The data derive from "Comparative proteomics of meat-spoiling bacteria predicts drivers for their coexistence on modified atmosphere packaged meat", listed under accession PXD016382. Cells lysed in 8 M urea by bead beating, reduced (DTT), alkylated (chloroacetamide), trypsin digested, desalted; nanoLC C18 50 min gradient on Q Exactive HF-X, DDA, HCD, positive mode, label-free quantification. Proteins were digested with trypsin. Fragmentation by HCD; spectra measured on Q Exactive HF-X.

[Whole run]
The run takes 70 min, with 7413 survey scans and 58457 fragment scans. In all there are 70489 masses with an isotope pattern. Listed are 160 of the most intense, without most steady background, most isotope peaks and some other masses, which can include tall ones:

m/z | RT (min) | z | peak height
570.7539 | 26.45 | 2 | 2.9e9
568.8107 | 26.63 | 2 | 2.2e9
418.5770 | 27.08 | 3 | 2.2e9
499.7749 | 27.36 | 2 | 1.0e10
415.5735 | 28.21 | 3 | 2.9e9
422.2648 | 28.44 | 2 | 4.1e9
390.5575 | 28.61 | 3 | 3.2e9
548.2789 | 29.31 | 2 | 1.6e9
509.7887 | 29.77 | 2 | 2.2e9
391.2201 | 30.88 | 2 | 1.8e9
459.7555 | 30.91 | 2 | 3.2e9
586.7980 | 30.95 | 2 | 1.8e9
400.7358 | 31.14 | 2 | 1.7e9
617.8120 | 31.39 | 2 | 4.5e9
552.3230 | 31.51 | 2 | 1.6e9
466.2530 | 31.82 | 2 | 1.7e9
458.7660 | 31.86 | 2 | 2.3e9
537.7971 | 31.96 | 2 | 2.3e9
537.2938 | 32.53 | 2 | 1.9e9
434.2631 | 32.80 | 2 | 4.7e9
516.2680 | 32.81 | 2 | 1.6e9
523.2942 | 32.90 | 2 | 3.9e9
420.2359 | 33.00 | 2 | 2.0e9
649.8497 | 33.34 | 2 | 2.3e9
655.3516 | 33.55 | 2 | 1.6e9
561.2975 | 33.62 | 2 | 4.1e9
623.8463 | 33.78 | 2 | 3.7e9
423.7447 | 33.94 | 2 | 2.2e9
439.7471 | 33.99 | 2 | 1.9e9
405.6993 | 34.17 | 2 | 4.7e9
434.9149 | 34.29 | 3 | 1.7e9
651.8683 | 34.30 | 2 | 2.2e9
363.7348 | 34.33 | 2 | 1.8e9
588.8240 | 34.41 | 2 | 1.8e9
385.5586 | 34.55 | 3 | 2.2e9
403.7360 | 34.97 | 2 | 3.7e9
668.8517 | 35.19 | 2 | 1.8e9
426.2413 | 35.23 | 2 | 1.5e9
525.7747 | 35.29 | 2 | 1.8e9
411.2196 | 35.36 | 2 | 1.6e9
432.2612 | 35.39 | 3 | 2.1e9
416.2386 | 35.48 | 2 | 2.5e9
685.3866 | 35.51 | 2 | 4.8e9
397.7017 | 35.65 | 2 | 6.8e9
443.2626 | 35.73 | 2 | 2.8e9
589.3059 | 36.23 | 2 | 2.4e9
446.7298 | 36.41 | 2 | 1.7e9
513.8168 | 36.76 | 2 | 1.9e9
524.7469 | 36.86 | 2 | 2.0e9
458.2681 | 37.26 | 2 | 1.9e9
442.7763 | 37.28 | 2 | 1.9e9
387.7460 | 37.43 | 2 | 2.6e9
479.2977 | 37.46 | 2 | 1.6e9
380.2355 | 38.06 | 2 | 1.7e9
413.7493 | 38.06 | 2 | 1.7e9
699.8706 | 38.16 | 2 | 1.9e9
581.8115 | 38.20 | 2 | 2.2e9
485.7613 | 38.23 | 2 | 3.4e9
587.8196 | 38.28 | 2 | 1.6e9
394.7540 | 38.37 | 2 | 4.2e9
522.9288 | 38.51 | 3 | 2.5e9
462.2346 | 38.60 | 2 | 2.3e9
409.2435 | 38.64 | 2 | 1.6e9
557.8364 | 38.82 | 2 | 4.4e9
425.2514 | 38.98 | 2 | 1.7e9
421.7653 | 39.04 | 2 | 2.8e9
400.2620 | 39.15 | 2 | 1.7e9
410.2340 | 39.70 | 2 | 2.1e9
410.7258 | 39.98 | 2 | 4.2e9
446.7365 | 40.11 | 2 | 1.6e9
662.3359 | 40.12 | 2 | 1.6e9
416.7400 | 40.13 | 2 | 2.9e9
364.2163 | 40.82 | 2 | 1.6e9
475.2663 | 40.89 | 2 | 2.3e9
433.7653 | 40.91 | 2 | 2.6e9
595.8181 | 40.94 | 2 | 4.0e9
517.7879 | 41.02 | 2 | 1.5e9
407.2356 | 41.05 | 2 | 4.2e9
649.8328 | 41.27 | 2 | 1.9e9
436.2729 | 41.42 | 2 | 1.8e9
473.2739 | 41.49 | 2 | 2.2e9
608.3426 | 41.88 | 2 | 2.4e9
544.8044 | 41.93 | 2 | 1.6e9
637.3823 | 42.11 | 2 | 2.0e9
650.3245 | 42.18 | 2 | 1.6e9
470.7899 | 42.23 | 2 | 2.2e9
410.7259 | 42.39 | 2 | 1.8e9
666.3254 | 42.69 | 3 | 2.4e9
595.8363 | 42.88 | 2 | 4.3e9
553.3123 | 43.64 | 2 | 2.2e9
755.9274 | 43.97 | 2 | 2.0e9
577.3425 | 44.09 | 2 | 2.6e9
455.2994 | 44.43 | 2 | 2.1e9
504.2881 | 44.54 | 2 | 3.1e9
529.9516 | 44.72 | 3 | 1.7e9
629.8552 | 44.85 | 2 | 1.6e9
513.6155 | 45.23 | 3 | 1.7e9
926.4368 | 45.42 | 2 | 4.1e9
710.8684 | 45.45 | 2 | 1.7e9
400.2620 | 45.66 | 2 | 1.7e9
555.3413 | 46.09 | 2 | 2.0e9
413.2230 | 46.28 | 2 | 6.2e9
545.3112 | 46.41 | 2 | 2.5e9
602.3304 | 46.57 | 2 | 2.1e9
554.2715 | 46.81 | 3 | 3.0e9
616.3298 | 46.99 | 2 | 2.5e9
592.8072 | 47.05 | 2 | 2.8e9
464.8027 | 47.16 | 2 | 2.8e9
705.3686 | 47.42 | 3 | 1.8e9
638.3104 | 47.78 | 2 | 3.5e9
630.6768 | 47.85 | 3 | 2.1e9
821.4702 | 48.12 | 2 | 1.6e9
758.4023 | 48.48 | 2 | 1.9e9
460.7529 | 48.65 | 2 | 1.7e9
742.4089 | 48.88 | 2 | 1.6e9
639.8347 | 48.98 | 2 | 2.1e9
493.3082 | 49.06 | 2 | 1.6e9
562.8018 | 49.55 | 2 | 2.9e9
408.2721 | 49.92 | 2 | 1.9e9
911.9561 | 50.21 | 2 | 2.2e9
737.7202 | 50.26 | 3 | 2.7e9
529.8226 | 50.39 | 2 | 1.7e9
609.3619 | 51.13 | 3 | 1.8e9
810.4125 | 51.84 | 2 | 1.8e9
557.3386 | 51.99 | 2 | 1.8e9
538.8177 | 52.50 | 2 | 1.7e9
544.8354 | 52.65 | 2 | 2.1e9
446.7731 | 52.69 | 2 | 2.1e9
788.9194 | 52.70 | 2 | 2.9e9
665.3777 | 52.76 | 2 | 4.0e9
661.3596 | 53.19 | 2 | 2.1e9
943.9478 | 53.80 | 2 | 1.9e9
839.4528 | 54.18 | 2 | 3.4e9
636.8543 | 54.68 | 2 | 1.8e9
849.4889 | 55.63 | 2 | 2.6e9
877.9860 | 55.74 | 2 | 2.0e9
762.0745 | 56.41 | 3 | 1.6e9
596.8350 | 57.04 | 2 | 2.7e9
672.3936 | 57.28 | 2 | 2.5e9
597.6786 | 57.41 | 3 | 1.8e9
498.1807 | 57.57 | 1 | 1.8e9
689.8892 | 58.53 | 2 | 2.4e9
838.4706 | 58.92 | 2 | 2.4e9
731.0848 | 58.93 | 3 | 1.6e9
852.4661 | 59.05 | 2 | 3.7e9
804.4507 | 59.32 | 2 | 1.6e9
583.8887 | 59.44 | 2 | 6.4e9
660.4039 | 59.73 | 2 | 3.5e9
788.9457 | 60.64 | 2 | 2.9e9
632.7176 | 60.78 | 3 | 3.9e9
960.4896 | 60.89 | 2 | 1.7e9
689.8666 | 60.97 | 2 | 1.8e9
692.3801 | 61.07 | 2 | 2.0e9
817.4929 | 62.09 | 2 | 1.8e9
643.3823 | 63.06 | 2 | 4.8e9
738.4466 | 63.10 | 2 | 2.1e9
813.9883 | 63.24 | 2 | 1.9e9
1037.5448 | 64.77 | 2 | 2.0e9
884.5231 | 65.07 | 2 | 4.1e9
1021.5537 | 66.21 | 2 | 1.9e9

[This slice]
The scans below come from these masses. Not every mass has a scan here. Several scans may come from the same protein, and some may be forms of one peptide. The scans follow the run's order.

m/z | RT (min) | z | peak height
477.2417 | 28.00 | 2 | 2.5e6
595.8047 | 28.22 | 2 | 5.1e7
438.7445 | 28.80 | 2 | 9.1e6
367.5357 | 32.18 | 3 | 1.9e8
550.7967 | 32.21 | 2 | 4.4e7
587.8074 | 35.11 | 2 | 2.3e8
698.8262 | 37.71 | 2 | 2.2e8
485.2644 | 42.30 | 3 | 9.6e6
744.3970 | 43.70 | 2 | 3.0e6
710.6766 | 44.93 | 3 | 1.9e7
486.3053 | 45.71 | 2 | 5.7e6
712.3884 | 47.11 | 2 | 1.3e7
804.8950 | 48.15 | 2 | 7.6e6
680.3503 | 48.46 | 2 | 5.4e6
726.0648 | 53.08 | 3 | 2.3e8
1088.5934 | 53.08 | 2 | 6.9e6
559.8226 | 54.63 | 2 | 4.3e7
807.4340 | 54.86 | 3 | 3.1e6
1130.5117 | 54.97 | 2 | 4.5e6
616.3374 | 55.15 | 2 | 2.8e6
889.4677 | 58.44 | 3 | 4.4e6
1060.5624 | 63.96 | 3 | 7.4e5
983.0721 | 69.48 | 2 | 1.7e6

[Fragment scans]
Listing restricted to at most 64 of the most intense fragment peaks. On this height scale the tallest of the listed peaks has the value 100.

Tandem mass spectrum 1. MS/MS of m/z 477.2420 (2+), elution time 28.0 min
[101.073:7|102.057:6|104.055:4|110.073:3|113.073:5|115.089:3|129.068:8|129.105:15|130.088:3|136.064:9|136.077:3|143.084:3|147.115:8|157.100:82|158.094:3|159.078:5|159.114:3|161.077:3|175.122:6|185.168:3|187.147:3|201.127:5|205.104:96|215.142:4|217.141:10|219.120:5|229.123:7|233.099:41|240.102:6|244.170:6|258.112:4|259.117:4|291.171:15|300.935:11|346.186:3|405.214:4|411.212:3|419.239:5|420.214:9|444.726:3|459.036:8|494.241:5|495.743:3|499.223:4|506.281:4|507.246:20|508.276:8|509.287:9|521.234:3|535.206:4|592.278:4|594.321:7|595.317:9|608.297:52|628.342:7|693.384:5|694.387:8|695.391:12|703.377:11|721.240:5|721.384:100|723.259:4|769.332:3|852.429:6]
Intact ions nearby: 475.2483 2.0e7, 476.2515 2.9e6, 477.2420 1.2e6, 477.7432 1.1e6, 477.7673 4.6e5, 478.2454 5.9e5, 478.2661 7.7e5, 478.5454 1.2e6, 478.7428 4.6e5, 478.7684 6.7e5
ID: TMLTSEGSK, probability 99%
Source protein: Cytosine-specific methyltransferase (sau3AIM, A0A2X0R2F6)
Fragment matches: 102.057 -> imm(E); 104.055 -> imm(M); 129.105 -> y1-H2O; 130.088 -> y1-NH3; 147.115 -> y1; 187.147 -> internal LT-CO; 205.104 -> a2; 215.142 -> internal LT; 233.099 -> b2; 291.171 -> y3; 346.186 -> b3; 420.214 -> y4; 507.246 -> y5; 608.297 -> y6; 703.377 -> y7-H2O; 721.384 -> y7; 852.429 -> y8

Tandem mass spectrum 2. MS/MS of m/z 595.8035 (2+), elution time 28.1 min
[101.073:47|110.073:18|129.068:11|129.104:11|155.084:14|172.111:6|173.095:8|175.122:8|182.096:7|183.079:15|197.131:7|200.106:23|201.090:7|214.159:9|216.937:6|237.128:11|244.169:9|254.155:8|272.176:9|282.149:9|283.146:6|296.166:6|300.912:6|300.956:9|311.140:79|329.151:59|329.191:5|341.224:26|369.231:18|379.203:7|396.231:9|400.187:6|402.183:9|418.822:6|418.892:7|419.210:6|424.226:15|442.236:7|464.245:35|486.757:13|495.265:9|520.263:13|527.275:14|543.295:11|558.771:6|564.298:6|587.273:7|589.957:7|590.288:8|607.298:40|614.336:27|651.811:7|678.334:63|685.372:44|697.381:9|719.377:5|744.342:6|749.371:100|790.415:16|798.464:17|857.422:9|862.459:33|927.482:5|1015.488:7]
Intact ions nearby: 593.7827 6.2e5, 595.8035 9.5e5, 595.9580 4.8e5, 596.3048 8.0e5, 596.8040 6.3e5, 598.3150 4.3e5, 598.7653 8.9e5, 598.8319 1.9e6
ID: EAQIAASTM[Oxidation]PR, probability 99%
Source protein: Glutamate--tRNA ligase (gltX, A0A1D2LJ95)
Fragment matches: 101.073 -> imm(Q); 172.111 -> internal AQ-CO; 173.095 -> a2; 175.122 -> y1; 183.079 -> b2-H2O; 200.106 -> internal AQ; 201.090 -> b2; 272.176 -> y2; 311.140 -> b3-H2O; 329.151 -> b3; 402.183 -> y3-NH3; 419.210 -> y3; 424.226 -> b4-H2O; 442.236 -> b4; 486.757 -> y9-H2O^2; 495.265 -> b5-H2O; 520.263 -> y4; 543.295 -> y5-CH4SO; 607.298 -> y5; 614.336 -> y6-CH4SO; 678.334 -> y6; 685.372 -> y7-CH4SO; 749.371 -> y7; 798.464 -> y8-CH4SO; 862.459 -> y8

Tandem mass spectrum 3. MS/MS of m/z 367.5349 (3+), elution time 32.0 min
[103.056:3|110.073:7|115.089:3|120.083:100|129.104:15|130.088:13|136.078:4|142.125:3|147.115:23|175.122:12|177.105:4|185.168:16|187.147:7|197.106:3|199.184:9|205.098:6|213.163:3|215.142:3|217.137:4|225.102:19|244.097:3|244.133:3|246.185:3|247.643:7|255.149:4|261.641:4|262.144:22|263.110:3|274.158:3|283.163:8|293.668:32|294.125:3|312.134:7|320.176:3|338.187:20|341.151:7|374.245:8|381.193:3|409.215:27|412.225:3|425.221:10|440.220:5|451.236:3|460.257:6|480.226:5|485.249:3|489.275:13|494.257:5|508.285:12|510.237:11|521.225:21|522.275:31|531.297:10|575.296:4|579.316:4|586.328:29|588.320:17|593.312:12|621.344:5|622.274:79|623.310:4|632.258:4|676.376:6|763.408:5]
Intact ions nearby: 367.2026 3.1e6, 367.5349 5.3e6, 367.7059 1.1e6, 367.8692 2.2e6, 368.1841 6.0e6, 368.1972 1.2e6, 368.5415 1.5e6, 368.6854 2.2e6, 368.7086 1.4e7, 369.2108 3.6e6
ID: LSHSPAVFDK, probability 99%
Source protein: Glutamate--tRNA ligase (gltX, A0A1D2LJ95)
Fragment matches: 110.073 -> imm(H); 120.083 -> imm(F); 129.104 -> y1-H2O; 130.088 -> y1-NH3; 147.115 -> y1; 197.106 -> internal SH-CO; 225.102 -> internal SH; 244.133 -> y2-H2O; 261.641 -> b5^2; 262.144 -> y2; 294.125 -> internal SHS-H2O; 312.134 -> internal SHS; 320.176 -> b3-H2O; 338.187 -> b3; 409.215 -> y3; 425.221 -> b4; 485.249 -> y9-H2O^2; 494.257 -> y9^2; 508.285 -> y4; 522.275 -> b5; 593.312 -> b6; 676.376 -> y6; 763.408 -> y7

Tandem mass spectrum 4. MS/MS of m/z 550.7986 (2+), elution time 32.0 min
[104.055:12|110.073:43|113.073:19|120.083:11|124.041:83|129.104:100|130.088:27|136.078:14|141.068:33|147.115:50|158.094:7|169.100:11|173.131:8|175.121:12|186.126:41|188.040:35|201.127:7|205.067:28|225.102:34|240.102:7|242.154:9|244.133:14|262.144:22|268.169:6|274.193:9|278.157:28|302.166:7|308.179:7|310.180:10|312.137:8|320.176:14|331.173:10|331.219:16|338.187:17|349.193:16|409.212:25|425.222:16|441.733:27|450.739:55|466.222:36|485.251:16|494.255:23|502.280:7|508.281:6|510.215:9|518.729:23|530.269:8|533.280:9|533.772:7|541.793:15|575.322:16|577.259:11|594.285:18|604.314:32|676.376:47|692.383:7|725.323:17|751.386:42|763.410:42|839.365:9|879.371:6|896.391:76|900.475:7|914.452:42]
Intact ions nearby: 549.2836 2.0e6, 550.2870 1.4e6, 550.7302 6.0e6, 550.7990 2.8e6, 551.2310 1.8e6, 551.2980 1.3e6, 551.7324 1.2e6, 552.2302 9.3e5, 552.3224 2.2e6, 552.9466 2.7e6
The same neutral mass as scan 3, at another charge and at about the same time. Shared peaks include that scan's b4, y1, y2, y3, y4, y6, y7 and y9^2.
ID: LSHSPAVFDK, probability 99%
Source protein: Glutamate--tRNA ligase (gltX, A0A1D2LJ95)
Fragment matches: 110.073 -> imm(H); 120.083 -> imm(F); 129.104 -> y1-H2O; 130.088 -> y1-NH3; 147.115 -> y1; 173.131 -> a2; 201.127 -> b2; 244.133 -> y2-H2O; 262.144 -> y2; 268.169 -> internal PAV; 312.137 -> internal SHS; 320.176 -> b3-H2O; 338.187 -> b3; 409.212 -> y3; 425.222 -> b4; 441.733 -> y8-H2O^2; 450.739 -> y8^2; 485.251 -> y9-H2O^2; 494.255 -> y9^2; 508.281 -> y4; 530.269 -> internal PAVFD; 541.793 -> precursor-H2O^2; 676.376 -> y6; 692.383 -> b7; 763.410 -> y7; 900.475 -> y8
Probable second peptide in the scan: GKYFGTDGVR/2 at m/z 550.29, with 175.121 -> y1; 186.126 -> b2; 274.193 -> y2; 349.193 -> b3; 604.314 -> y6; 751.386 -> y7; 914.452 -> y8

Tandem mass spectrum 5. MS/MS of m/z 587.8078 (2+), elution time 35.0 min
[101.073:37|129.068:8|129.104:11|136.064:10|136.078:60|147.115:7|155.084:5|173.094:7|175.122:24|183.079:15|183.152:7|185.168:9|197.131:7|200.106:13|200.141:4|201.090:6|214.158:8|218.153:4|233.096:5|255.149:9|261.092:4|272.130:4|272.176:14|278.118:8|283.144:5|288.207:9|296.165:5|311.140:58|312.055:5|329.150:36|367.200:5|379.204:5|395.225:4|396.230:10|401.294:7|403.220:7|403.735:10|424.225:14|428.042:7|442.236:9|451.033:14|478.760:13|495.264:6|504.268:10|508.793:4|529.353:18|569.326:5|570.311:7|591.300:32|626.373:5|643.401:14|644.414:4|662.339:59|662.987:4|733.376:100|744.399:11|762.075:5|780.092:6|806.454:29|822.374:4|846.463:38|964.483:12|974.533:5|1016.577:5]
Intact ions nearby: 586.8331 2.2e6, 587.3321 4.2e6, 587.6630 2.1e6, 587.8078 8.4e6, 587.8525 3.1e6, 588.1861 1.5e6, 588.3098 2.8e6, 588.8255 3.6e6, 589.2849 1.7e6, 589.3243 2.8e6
Relative to scan 2, the neutral mass is about 15.99 Da lighter. Shared peaks include that scan's b2, b3, b4, y1 and y2. Shifted by that mass: scan 2's y3 to 403.220, y4 to 504.268, y5 to 591.300, y6 to 662.339, y7 to 733.376.
ID: EAQIAASTMPR, probability 99%
Source protein: Glutamate--tRNA ligase (gltX, A0A1D2LJ95)
Fragment matches: 101.073 -> imm(Q); 173.094 -> a2; 175.122 -> y1; 183.079 -> b2-H2O; 200.106 -> internal AQ; 201.090 -> b2; 255.149 -> y2-NH3; 272.176 -> y2; 311.140 -> b3-H2O; 329.150 -> b3; 403.220 -> y3; 424.225 -> b4-H2O; 442.236 -> b4; 478.760 -> y9-H2O^2; 495.264 -> b5-H2O; 504.268 -> y4; 591.300 -> y5; 662.339 -> y6; 733.376 -> y7; 846.463 -> y8

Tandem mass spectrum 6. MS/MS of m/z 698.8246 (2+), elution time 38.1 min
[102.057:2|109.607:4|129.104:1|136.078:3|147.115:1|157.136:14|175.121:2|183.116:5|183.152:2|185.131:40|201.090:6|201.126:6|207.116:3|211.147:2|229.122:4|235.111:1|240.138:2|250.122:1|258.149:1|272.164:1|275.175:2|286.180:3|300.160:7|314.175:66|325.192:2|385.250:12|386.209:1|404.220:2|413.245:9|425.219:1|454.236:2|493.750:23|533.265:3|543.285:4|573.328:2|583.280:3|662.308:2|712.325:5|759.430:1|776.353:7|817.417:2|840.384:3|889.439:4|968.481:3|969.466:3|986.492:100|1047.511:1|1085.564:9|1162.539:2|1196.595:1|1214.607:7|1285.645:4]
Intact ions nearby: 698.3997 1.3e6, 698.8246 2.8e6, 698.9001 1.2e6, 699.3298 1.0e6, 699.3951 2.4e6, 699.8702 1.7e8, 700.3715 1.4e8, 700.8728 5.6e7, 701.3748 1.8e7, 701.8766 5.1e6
ID: AYDTEEELAAER, probability 90%
Source protein: Glutamate--tRNA ligase (gltX, A0A1D2LJ95)
Fragment matches: 102.057 -> imm(E); 136.078 -> imm(Y); 175.121 -> y1; 207.116 -> a2; 235.111 -> b2; 817.417 -> y7; 1047.511 -> y9; 1162.539 -> y10

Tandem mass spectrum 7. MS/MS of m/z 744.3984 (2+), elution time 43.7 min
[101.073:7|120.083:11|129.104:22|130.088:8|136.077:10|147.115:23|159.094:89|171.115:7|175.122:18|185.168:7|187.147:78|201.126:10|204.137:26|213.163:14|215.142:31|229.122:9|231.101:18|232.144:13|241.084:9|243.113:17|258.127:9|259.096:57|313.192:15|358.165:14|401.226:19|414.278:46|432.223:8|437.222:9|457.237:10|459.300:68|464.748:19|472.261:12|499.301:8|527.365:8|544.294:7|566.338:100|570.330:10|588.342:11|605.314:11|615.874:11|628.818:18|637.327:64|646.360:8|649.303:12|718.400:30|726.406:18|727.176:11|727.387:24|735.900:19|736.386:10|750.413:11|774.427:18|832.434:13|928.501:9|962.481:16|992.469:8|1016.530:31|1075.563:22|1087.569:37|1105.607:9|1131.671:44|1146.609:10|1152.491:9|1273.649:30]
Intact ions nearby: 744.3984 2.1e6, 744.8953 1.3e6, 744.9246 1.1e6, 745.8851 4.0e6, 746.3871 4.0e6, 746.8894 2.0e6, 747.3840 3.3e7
ID: TLWANQWEPSKK, probability 99%
Source protein: Cytosine-specific methyltransferase (sau3AIM, A0A2X0R2F6)
Fragment matches: 101.073 -> imm(Q); 129.104 -> y1-H2O; 130.088 -> y1-NH3; 147.115 -> y1; 159.094 -> imm(W); 187.147 -> a2; 215.142 -> b2; 243.113 -> internal NQ; 258.127 -> internal WA; 313.192 -> internal PSK; 401.226 -> b3; 459.300 -> y4; 472.261 -> b4; 544.294 -> y9^2; 570.330 -> y5-H2O; 588.342 -> y5; 628.818 -> y10-NH3^2; 637.327 -> y10^2; 774.427 -> y6; 1016.530 -> y8; 1087.569 -> y9; 1273.649 -> y10
Probable second peptide in the scan: EEVPAGEHIIPIGK/2 at m/z 744.92, with 204.137 -> y2; 259.096 -> b2; 358.165 -> b3; 414.278 -> y4; 527.365 -> y5; 1075.563 -> b10; 1131.671 -> y11

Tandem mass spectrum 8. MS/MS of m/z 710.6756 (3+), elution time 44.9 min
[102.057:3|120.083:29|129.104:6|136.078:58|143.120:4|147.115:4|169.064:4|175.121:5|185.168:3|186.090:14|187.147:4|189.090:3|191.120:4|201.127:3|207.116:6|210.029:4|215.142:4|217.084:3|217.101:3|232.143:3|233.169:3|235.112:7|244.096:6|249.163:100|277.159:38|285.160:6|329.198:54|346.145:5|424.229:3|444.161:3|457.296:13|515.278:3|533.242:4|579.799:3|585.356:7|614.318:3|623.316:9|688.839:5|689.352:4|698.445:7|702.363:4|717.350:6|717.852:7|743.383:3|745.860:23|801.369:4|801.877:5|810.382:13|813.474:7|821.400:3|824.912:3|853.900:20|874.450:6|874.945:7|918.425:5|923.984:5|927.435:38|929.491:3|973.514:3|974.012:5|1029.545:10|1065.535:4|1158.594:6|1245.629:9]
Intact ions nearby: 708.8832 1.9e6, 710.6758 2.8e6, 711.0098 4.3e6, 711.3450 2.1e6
ID: YIFSEGGMSETDDLQKPGR, probability 99%
Source protein: Cytosine-specific methyltransferase (sau3AIM, A0A2X0R2F6)
Fragment matches: 102.057 -> imm(E); 120.083 -> imm(F); 136.078 -> imm(Y); 175.121 -> y1; 189.090 -> internal SE-CO; 207.116 -> internal FS-CO; 217.084 -> internal SE; 217.101 -> internal FS-H2O; 232.143 -> y2; 235.112 -> internal FS; 244.096 -> internal EGG; 249.163 -> a2; 277.159 -> b2; 329.198 -> y3; 424.229 -> b3; 457.296 -> y4; 515.278 -> y9^2; 579.799 -> y10^2; 585.356 -> y5; 623.316 -> y11^2; 688.839 -> y12^2; 698.445 -> y6; 717.350 -> y13^2; 717.852 -> y13^2 13C; 745.860 -> y14^2; 810.382 -> y15^2; 813.474 -> y7; 853.900 -> y16^2; 918.425 -> y17-H2O^2; 927.435 -> y17^2; 1029.545 -> y9; 1158.594 -> y10; 1245.629 -> y11

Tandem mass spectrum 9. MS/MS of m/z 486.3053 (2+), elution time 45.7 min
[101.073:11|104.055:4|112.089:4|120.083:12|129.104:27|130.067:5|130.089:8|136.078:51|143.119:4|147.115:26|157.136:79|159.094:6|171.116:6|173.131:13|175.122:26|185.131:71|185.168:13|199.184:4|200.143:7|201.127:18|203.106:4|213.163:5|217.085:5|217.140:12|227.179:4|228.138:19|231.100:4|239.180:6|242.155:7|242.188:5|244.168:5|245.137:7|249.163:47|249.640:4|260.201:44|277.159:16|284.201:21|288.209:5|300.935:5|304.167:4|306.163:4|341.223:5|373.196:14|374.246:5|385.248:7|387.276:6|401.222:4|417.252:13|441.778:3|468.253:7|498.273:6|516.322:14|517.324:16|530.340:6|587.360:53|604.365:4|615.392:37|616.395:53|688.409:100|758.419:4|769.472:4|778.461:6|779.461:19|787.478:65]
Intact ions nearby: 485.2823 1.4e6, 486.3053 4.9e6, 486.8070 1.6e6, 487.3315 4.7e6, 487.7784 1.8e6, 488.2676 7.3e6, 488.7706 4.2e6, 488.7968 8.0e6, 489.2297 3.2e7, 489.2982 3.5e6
ID: ALVTGIIER, probability 99%
Source protein: Cytosine-specific methyltransferase (sau3AIM, A0A2X0R2F6)
Fragment matches: 112.089 -> imm(R-NH3); 143.119 -> internal GI-CO; 157.136 -> a2; 171.116 -> internal GI; 173.131 -> internal VT-CO; 175.122 -> y1; 185.131 -> b2; 185.168 -> internal LV-CO; 199.184 -> internal II-CO; 201.127 -> internal VT; 213.163 -> internal LV; 227.179 -> internal II; 284.201 -> b3; 304.167 -> y2; 385.248 -> b4; 417.252 -> y3; 441.778 -> y8-H2O^2; 530.340 -> y4; 587.360 -> y5; 688.409 -> y6; 769.472 -> y7-H2O; 787.478 -> y7

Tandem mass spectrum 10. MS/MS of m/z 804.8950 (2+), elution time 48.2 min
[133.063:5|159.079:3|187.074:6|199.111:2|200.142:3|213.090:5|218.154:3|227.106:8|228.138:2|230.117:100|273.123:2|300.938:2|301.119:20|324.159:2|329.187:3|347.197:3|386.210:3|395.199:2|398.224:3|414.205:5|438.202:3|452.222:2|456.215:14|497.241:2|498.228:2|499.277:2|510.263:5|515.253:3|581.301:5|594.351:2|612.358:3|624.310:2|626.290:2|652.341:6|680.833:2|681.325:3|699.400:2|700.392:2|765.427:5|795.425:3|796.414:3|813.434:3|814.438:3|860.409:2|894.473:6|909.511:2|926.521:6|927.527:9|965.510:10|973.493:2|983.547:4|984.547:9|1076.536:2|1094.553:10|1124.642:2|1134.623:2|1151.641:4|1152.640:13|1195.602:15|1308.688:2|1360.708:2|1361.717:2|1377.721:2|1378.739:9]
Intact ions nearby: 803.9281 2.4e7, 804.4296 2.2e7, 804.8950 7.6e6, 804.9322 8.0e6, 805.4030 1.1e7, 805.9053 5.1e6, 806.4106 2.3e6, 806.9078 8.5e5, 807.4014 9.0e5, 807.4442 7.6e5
ID: DANLTEAEIAAYEAK, probability 90%
Source protein: Glutamate--tRNA ligase (gltX, A0A1D2LJ95)
Fragment matches: 159.079 -> a2; 187.074 -> b2; 200.142 -> y2-H2O; 218.154 -> y2; 273.123 -> a3; 301.119 -> b3; 329.187 -> y3-H2O; 347.197 -> y3; 386.210 -> a4; 414.205 -> b4; 497.241 -> b5-H2O; 498.228 -> b5-NH3; 510.263 -> y4; 515.253 -> b5; 581.301 -> y5; 626.290 -> b6-H2O; 652.341 -> y6; 765.427 -> y7; 894.473 -> y8; 965.510 -> y9; 1076.536 -> y10-H2O; 1094.553 -> y10; 1195.602 -> y11; 1308.688 -> y12

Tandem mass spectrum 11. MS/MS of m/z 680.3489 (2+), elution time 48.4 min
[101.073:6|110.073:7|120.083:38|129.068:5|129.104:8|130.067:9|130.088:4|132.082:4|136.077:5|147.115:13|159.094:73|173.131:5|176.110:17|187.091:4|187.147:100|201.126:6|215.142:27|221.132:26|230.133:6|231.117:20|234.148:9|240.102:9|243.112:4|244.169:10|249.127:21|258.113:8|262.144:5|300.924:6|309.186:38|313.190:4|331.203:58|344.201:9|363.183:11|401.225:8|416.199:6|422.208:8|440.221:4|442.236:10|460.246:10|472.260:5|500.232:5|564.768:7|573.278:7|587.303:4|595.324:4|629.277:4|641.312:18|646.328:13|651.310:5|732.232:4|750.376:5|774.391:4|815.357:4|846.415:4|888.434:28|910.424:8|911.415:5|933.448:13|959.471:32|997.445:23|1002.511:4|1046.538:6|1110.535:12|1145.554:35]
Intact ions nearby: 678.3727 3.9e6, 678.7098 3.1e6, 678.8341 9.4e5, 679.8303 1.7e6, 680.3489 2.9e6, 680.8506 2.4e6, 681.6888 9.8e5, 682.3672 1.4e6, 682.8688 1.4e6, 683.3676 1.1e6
Compared with scan 7, this peptide measures about 128.10 Da lighter. The peaks in common include that scan's b2, b3, b4 and y1. Moved by the same mass: that scan's y4 to 331.203 (y3 here), y5 to 460.246 (y4 here), y6 to 646.328 (y5 here), y8 to 888.434 (y7 here), y9 to 959.471 (y8 here).
ID: TLWANQWEPSK, probability 99%
Source protein: Cytosine-specific methyltransferase (sau3AIM, A0A2X0R2F6)
Fragment matches: 101.073 -> imm(Q); 129.104 -> y1-H2O; 130.088 -> y1-NH3; 147.115 -> y1; 159.094 -> imm(W); 187.147 -> a2; 215.142 -> b2; 234.148 -> y2; 243.112 -> internal NQ; 313.190 -> y3-H2O; 331.203 -> y3; 401.225 -> b3; 442.236 -> y4-H2O; 460.246 -> y4; 472.260 -> b4; 500.232 -> internal WANQ; 564.768 -> y9-NH3^2; 573.278 -> y9^2; 646.328 -> y5; 774.391 -> y6; 888.434 -> y7; 959.471 -> y8; 1145.554 -> y9

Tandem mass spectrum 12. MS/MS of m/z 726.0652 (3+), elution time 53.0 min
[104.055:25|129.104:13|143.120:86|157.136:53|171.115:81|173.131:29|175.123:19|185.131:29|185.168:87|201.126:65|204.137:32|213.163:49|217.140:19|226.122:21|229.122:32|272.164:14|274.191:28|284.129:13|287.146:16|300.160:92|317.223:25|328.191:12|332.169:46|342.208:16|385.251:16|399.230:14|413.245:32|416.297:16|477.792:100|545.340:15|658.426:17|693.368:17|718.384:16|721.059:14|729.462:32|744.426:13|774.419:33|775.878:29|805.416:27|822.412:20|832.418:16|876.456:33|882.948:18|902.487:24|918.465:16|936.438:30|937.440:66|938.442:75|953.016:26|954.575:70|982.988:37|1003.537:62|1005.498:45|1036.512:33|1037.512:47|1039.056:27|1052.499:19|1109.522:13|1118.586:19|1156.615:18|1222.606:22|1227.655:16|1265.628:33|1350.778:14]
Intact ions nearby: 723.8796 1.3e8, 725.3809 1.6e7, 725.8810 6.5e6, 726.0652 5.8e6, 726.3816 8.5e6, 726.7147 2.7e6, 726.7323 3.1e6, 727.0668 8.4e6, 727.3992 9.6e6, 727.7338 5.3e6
ID: VATTGQMHGPELPQAIEVLGK, probability 99%
Source protein: Glutamate--tRNA ligase (gltX, A0A1D2LJ95)
Fragment matches: 104.055 -> imm(M); 129.104 -> y1-H2O; 143.120 -> a2; 171.115 -> b2; 204.137 -> y2; 272.164 -> b3; 284.129 -> internal GPE; 317.223 -> y3; 342.208 -> internal IEV; 399.230 -> internal EVLG; 413.245 -> internal AIEV; 416.297 -> y4; 477.792 -> y9^2; 545.340 -> y5; 658.426 -> y6; 729.462 -> y7; 744.426 -> y14^2; 902.487 -> y17^2; 953.016 -> y18^2; 954.575 -> y9; 1003.537 -> y19^2; 1039.056 -> y20^2; 1109.522 -> b11; 1222.606 -> b12; 1350.778 -> y13
Probable second peptide in the scan: SLMIEASSIEDVR/2 at m/z 725.38, with 175.123 -> y1; 201.126 -> b2; 274.191 -> y2; 332.169 -> b3; 718.384 -> y6; 805.416 -> y7; 876.456 -> y8; 1005.498 -> y9; 1118.586 -> y10

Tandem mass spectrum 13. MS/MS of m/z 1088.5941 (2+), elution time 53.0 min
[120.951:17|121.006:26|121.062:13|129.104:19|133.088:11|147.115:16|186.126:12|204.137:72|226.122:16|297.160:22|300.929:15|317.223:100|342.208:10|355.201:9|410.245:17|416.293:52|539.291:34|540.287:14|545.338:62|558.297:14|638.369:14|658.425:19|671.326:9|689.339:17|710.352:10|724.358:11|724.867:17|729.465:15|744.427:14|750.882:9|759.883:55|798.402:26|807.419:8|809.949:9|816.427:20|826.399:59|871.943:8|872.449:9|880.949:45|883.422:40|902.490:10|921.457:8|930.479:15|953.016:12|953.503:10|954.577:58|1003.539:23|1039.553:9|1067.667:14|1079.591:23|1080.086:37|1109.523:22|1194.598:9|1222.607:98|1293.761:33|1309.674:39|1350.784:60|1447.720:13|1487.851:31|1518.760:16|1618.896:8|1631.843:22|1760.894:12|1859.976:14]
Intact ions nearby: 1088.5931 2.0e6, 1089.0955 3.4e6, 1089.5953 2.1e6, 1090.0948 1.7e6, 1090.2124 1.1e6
The same neutral mass as scan 12, in a different charge state and at about the same time. The peaks in common include that scan's y6, y7, y9, y13, y14^2, y17^2, y18^2 and y19^2.
ID: VATTGQMHGPELPQAIEVLGK, probability 99%
Source protein: Glutamate--tRNA ligase (gltX, A0A1D2LJ95)
Fragment matches: 129.104 -> y1-H2O; 147.115 -> y1; 186.126 -> y2-H2O; 204.137 -> y2; 226.122 -> internal PQ; 297.160 -> internal PQA; 317.223 -> y3; 342.208 -> internal IEV; 355.201 -> b4-H2O; 410.245 -> internal LPQA; 416.293 -> y4; 539.291 -> internal PQAIE; 540.287 -> b6-H2O; 545.338 -> y5; 558.297 -> b6; 658.425 -> y6; 671.326 -> b7-H2O; 689.339 -> b7; 724.358 -> b14^2; 729.465 -> y7; 744.427 -> y14^2; 750.882 -> b15-H2O^2; 759.883 -> b15^2; 798.402 -> a8; 807.419 -> b16-H2O^2; 809.949 -> y15^2; 816.427 -> b16^2; 826.399 -> b8; 871.943 -> b17-H2O^2; 872.449 -> b17-H2O^2 13C; 880.949 -> b17^2; 883.422 -> b9; 902.490 -> y17^2; 930.479 -> b18^2; 953.016 -> y18^2; 954.577 -> y9; 1003.539 -> y19^2; 1067.667 -> y10; 1079.591 -> precursor-H2O^2; 1080.086 -> precursor-NH3^2; 1109.523 -> b11; 1222.607 -> b12; 1293.761 -> y12; 1350.784 -> y13; 1447.720 -> b14; 1487.851 -> y14; 1518.760 -> b15; 1618.896 -> y15; 1631.843 -> b16; 1760.894 -> b17; 1859.976 -> b18

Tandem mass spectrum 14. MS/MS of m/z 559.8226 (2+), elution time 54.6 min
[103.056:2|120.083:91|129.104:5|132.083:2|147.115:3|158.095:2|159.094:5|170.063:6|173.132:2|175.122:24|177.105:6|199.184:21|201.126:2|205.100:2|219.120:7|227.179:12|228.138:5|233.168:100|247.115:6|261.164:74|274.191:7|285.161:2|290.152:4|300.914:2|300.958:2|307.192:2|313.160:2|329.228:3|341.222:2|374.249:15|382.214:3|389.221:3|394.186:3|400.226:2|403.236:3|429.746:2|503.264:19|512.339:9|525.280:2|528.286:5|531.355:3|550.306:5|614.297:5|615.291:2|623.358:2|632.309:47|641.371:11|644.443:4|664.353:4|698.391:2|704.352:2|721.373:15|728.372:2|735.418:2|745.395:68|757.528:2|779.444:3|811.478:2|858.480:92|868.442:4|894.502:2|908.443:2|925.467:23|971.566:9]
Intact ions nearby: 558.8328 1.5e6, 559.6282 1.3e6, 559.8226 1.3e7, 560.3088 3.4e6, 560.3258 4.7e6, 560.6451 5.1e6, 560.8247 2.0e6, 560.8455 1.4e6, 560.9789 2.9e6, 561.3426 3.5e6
ID: FLLLENVDR, probability 99%
Source protein: Cytosine-specific methyltransferase (sau3AIM, A0A2X0R2F6)
Fragment matches: 120.083 -> imm(F); 158.095 -> y1-NH3; 175.122 -> y1; 199.184 -> internal LL-CO; 227.179 -> internal LL; 233.168 -> a2; 261.164 -> b2; 290.152 -> y2; 374.249 -> b3; 389.221 -> y3; 429.746 -> y7^2; 503.264 -> y4; 614.297 -> y5-H2O; 632.309 -> y5; 728.372 -> y6-NH3; 745.395 -> y6; 811.478 -> b7-H2O; 858.480 -> y7; 971.566 -> y8
Probable second peptide in the scan: GDKVQLIGFGNFEVR/3 at m/z 560.31, with 274.191 -> y2; 400.226 -> b4; 403.236 -> y3; 528.286 -> b5; 550.306 -> y4; 641.371 -> b6; 664.353 -> y5; 721.373 -> y6; 868.442 -> y7; 925.467 -> y8

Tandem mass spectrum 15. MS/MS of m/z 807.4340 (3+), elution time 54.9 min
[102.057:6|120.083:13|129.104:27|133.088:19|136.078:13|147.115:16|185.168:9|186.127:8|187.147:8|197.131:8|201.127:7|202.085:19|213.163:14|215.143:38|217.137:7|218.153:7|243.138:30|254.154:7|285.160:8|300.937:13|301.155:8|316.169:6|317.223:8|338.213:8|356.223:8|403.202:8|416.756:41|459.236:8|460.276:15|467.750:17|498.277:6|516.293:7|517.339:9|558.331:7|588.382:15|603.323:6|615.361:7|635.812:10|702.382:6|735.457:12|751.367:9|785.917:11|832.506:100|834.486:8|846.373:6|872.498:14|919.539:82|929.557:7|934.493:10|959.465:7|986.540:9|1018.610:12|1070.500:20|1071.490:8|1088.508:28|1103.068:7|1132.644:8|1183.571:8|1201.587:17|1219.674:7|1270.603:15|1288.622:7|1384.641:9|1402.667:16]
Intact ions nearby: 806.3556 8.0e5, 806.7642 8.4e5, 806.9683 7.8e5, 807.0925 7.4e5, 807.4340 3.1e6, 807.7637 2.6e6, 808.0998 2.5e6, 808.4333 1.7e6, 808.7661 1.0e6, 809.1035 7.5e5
ID: EIIYTHSDEISNVSPFASIVAK, probability 90%
Source protein: DNA-3-methyladenine glycosylase (BTBSAS_110034, A0A1D2JX38)
Fragment matches: 102.057 -> a1; 120.083 -> imm(F); 129.104 -> y1-H2O; 136.078 -> imm(Y); 147.115 -> y1; 185.168 -> internal IV-CO; 201.127 -> y2-NH3; 202.085 -> internal SN; 213.163 -> internal IV; 215.143 -> a2; 218.153 -> y2; 243.138 -> b2; 301.155 -> internal SNV; 316.169 -> internal PFA; 317.223 -> y3; 338.213 -> b3-H2O; 356.223 -> b3; 403.202 -> internal SPFA; 416.756 -> y8^2; 460.276 -> y9^2; 517.339 -> y5; 588.382 -> y6; 615.361 -> internal PFASIV; 635.812 -> b11-H2O^2; 735.457 -> y7; 751.367 -> b13^2; 832.506 -> y8; 919.539 -> y9; 959.465 -> b8; 1018.610 -> y10; 1070.500 -> b9-H2O; 1088.508 -> b9; 1132.644 -> y11; 1183.571 -> b10-H2O; 1201.587 -> b10; 1219.674 -> y12; 1270.603 -> b11-H2O; 1288.622 -> b11; 1384.641 -> b12-H2O; 1402.667 -> b12

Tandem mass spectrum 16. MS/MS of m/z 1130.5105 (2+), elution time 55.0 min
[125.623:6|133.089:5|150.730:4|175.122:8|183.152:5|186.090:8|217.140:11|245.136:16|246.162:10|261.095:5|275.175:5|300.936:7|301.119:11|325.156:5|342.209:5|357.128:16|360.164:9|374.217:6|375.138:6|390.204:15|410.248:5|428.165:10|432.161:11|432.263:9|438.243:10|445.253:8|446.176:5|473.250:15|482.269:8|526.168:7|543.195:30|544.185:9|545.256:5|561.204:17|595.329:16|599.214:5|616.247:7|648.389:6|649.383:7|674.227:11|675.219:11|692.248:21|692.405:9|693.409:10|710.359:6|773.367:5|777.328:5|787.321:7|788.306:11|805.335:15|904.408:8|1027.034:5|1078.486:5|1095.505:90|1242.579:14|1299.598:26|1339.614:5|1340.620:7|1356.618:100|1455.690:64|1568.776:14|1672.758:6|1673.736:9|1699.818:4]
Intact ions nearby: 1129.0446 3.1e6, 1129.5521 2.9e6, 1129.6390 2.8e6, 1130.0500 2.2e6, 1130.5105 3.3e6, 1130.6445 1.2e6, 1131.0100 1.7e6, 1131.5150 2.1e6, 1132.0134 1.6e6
ID: EMNADMIVGGFPC[Carbamidomethyl]QDYSVAR, probability 99%
Source protein: Cytosine-specific methyltransferase (sau3AIM, A0A2X0R2F6)
Fragment matches: 175.122 -> y1; 186.090 -> internal NA; 217.140 -> internal MI-CO; 245.136 -> internal MI; 246.162 -> y2; 261.095 -> b2; 301.119 -> internal NAD; 357.128 -> b3-H2O; 360.164 -> internal DMI; 375.138 -> b3; 428.165 -> b4-H2O; 432.161 -> internal MNAD; 432.263 -> y4; 446.176 -> b4; 543.195 -> b5-H2O; 561.204 -> b5; 595.329 -> y5; 675.219 -> b6-NH3; 692.248 -> b6; 710.359 -> y6; 787.321 -> b7-H2O; 788.306 -> b7-NH3; 805.335 -> b7; 904.408 -> b8; 1078.486 -> y9-NH3; 1095.505 -> y9; 1242.579 -> y10; 1299.598 -> y11; 1356.618 -> y12; 1455.690 -> y13; 1568.776 -> y14; 1699.818 -> y15

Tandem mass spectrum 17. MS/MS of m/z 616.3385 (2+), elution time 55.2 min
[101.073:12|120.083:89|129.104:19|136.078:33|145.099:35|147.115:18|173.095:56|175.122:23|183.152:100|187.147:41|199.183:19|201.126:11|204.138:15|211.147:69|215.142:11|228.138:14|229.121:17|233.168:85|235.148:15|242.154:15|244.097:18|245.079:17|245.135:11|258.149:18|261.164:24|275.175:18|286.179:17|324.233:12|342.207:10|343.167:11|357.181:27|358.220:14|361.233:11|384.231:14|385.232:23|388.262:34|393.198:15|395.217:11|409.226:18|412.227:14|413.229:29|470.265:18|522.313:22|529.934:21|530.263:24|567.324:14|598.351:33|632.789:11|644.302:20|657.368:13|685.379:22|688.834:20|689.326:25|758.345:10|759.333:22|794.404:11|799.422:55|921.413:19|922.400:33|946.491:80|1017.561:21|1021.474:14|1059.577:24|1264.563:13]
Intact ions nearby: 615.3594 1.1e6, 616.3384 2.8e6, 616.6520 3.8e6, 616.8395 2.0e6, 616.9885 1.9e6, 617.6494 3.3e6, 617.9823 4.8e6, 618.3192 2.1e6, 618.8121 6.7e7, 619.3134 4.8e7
ID: TAIFNYLYAR, probability 99%
Source protein: Glutamate--tRNA ligase (gltX, A0A1D2LJ95)
Fragment matches: 120.083 -> imm(F); 136.078 -> imm(Y); 145.099 -> a2; 173.095 -> b2; 175.122 -> y1; 286.179 -> b3; 409.226 -> y3; 522.313 -> y4; 530.263 -> b5-NH3; 685.379 -> y5; 799.422 -> y6; 946.491 -> y7; 1059.577 -> y8
Probable second peptide in the scan: LFPIINEVYNNHSMR/3 at m/z 616.32, with 261.164 -> b2; 358.220 -> b3; 393.198 -> y3; 644.302 -> y5; 758.345 -> y6; 921.413 -> y7

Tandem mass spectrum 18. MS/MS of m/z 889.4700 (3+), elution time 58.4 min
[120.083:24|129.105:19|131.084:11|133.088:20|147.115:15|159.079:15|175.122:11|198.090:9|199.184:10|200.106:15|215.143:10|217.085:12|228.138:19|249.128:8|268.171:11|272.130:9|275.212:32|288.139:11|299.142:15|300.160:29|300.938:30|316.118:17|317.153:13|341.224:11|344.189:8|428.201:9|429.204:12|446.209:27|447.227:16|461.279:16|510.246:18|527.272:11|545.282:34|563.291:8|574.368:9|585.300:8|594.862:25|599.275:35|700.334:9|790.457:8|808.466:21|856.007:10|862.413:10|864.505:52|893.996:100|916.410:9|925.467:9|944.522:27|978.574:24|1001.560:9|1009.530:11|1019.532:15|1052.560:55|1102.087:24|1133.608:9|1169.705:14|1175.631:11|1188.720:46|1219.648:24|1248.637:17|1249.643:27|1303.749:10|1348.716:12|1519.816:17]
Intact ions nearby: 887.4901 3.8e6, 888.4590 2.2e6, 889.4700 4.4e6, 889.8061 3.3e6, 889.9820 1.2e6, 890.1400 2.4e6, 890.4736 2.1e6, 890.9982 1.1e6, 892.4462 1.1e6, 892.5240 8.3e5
ID: GTGTFVSETPGISEDPLGLSFIADKK, probability 99%
Source protein: FadR family transcriptional regulator (CNY62_08315, A0A1D2KL54)
Fragment matches: 120.083 -> imm(F); 129.105 -> y1-H2O; 131.084 -> a2; 147.115 -> y1; 159.079 -> b2; 198.090 -> b3-H2O; 217.085 -> internal SE; 249.128 -> internal TF; 268.171 -> internal PGI; 275.212 -> y2; 299.142 -> b4-H2O; 300.160 -> internal IAD; 317.153 -> b4; 446.209 -> b5-H2O; 447.227 -> internal FIAD; 461.279 -> y4; 545.282 -> b6-H2O; 563.291 -> b6; 574.368 -> y5; 594.862 -> y11^2; 599.275 -> internal PGISED; 790.457 -> y7-H2O; 808.466 -> y7; 862.413 -> b9-H2O; 893.996 -> y17^2; 944.522 -> y18^2; 978.574 -> y9; 1052.560 -> y20^2; 1102.087 -> y21^2; 1175.631 -> y22^2; 1188.720 -> y11; 1303.749 -> y12; 1519.816 -> y14

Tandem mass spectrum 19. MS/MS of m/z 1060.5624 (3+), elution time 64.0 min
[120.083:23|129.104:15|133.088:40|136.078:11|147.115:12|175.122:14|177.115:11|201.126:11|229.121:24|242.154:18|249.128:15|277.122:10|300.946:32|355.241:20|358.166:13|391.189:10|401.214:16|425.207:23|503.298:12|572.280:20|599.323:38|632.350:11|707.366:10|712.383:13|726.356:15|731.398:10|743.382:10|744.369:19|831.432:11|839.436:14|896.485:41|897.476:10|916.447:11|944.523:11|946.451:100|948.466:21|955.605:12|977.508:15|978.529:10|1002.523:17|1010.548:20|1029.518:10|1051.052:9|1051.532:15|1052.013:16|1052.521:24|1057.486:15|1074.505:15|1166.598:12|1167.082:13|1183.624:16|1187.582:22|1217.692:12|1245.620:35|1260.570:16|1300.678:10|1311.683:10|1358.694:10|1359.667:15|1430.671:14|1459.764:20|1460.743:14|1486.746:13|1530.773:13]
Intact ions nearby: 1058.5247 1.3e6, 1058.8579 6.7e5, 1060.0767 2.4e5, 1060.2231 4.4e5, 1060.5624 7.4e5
ID: FTSIDTIAISETPTTLGEILQPEETVDEK selected as M+2, probability 90%
Source protein: Cytosine-specific methyltransferase (sau3AIM, A0A2X0R2F6)
Fragment matches: 120.083 -> imm(F); 129.104 -> y1-H2O; 147.115 -> y1; 249.128 -> b2; 355.241 -> internal ILQ; 391.189 -> y3; 425.207 -> y7^2; 831.432 -> b8-H2O; 944.523 -> b9-H2O; 946.451 -> y8; 1057.486 -> y9-NH3; 1074.505 -> y9; 1187.582 -> y10; 1300.678 -> y11; 1358.694 -> b13-H2O; 1459.764 -> b14-H2O; 1486.746 -> y13

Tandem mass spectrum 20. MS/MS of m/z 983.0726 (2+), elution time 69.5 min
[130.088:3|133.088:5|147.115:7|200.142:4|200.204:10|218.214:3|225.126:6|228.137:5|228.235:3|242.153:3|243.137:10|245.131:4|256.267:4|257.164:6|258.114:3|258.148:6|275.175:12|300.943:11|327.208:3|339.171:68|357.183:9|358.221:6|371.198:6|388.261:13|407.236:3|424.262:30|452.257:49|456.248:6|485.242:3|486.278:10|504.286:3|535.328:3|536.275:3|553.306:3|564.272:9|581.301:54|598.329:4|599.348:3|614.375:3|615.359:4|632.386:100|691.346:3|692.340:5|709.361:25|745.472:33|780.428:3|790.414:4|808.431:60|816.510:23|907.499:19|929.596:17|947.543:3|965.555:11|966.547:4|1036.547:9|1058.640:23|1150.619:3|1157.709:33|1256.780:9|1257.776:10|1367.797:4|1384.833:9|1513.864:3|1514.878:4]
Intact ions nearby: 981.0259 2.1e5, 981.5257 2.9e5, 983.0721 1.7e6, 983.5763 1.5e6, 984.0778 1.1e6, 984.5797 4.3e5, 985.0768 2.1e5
ID: [Gln->pyro-Glu]-QLNLEQVVELALPFLQK, probability 99%
Source protein: Glutamate--tRNA ligase (gltX, A0A1D2LJ95)
Fragment matches: 130.088 -> y1-NH3; 147.115 -> y1; 200.142 -> internal LN-CO; 225.126 -> b2; 228.137 -> internal LN; 242.153 -> internal LQ; 243.137 -> internal LE; 245.131 -> internal PF; 257.164 -> y2-H2O; 258.114 -> internal EQ; 258.148 -> y2-NH3; 275.175 -> y2; 327.208 -> internal QVV; 339.171 -> b3; 357.183 -> internal NLE; 371.198 -> internal LEQ; 388.261 -> y3; 424.262 -> a4; 452.257 -> b4; 456.248 -> internal EQVV; 485.242 -> internal NLEQ; 486.278 -> internal PFLQ; 535.328 -> y4; 553.306 -> a5; 564.272 -> b5-NH3; 581.301 -> b5; 615.359 -> y5-NH3; 632.386 -> y5; 691.346 -> b6-H2O; 692.340 -> b6-NH3; 709.361 -> b6; 745.472 -> y6; 790.414 -> b7-H2O; 808.431 -> b7; 816.510 -> y7; 907.499 -> b8; 929.596 -> y8; 1036.547 -> b9; 1058.640 -> y9; 1157.709 -> y10; 1256.780 -> y11; 1257.776 -> y11 13C; 1384.833 -> y12

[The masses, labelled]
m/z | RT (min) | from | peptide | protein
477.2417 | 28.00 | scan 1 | TMLTSEGSK | sau3AIM
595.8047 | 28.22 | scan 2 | EAQIAASTM[Oxidation]PR | gltX
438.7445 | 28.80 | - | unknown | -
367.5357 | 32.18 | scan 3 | LSHSPAVFDK | gltX
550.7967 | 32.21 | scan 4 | LSHSPAVFDK | gltX
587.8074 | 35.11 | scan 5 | EAQIAASTMPR | gltX
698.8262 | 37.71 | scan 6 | AYDTEEELAAER | gltX
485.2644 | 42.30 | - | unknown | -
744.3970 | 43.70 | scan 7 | TLWANQWEPSKK | sau3AIM
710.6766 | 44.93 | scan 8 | YIFSEGGMSETDDLQKPGR | sau3AIM
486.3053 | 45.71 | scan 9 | ALVTGIIER | sau3AIM
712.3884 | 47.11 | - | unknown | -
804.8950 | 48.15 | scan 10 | DANLTEAEIAAYEAK | gltX
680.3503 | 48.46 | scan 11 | TLWANQWEPSK | sau3AIM
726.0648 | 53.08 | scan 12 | VATTGQMHGPELPQAIEVLGK | gltX
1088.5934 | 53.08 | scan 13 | VATTGQMHGPELPQAIEVLGK | gltX
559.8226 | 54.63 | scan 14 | FLLLENVDR | sau3AIM
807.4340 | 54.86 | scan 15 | EIIYTHSDEISNVSPFASIVAK | DNA-3-methyladenine glycosylase (A0A1D2JX38)
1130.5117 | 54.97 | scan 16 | EMNADMIVGGFPC[Carbamidomethyl]QDYSVAR | sau3AIM
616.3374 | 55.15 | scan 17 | TAIFNYLYAR | gltX
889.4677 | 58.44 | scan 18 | GTGTFVSETPGISEDPLGLSFIADKK | FadR family transcriptional regulator (A0A1D2KL54)
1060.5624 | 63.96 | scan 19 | FTSIDTIAISETPTTLGEILQPEETVDEK selected as M+2 | sau3AIM
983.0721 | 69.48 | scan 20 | [Gln->pyro-Glu]-QLNLEQVVELALPFLQK | gltX

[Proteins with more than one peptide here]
- Scans 1, 7, 8, 9, 11, 14, 16 and 19: 8 peptides of Cytosine-specific methyltransferase (sau3AIM, A0A2X0R2F6). These scans cover residues 32-43, 75-94, 124-132, 254-282, 312-339 and 386-394 of its 404 residues.
- Scans 2, 3, 4, 5, 6, 10, 12, 13, 17 and 20: 7 peptides of Glutamate--tRNA ligase (gltX, A0A1D2LJ95). These scans cover residues 24-33, 111-133, 138-152, 312-321, 334-350 and 458-478 of its 489 residues.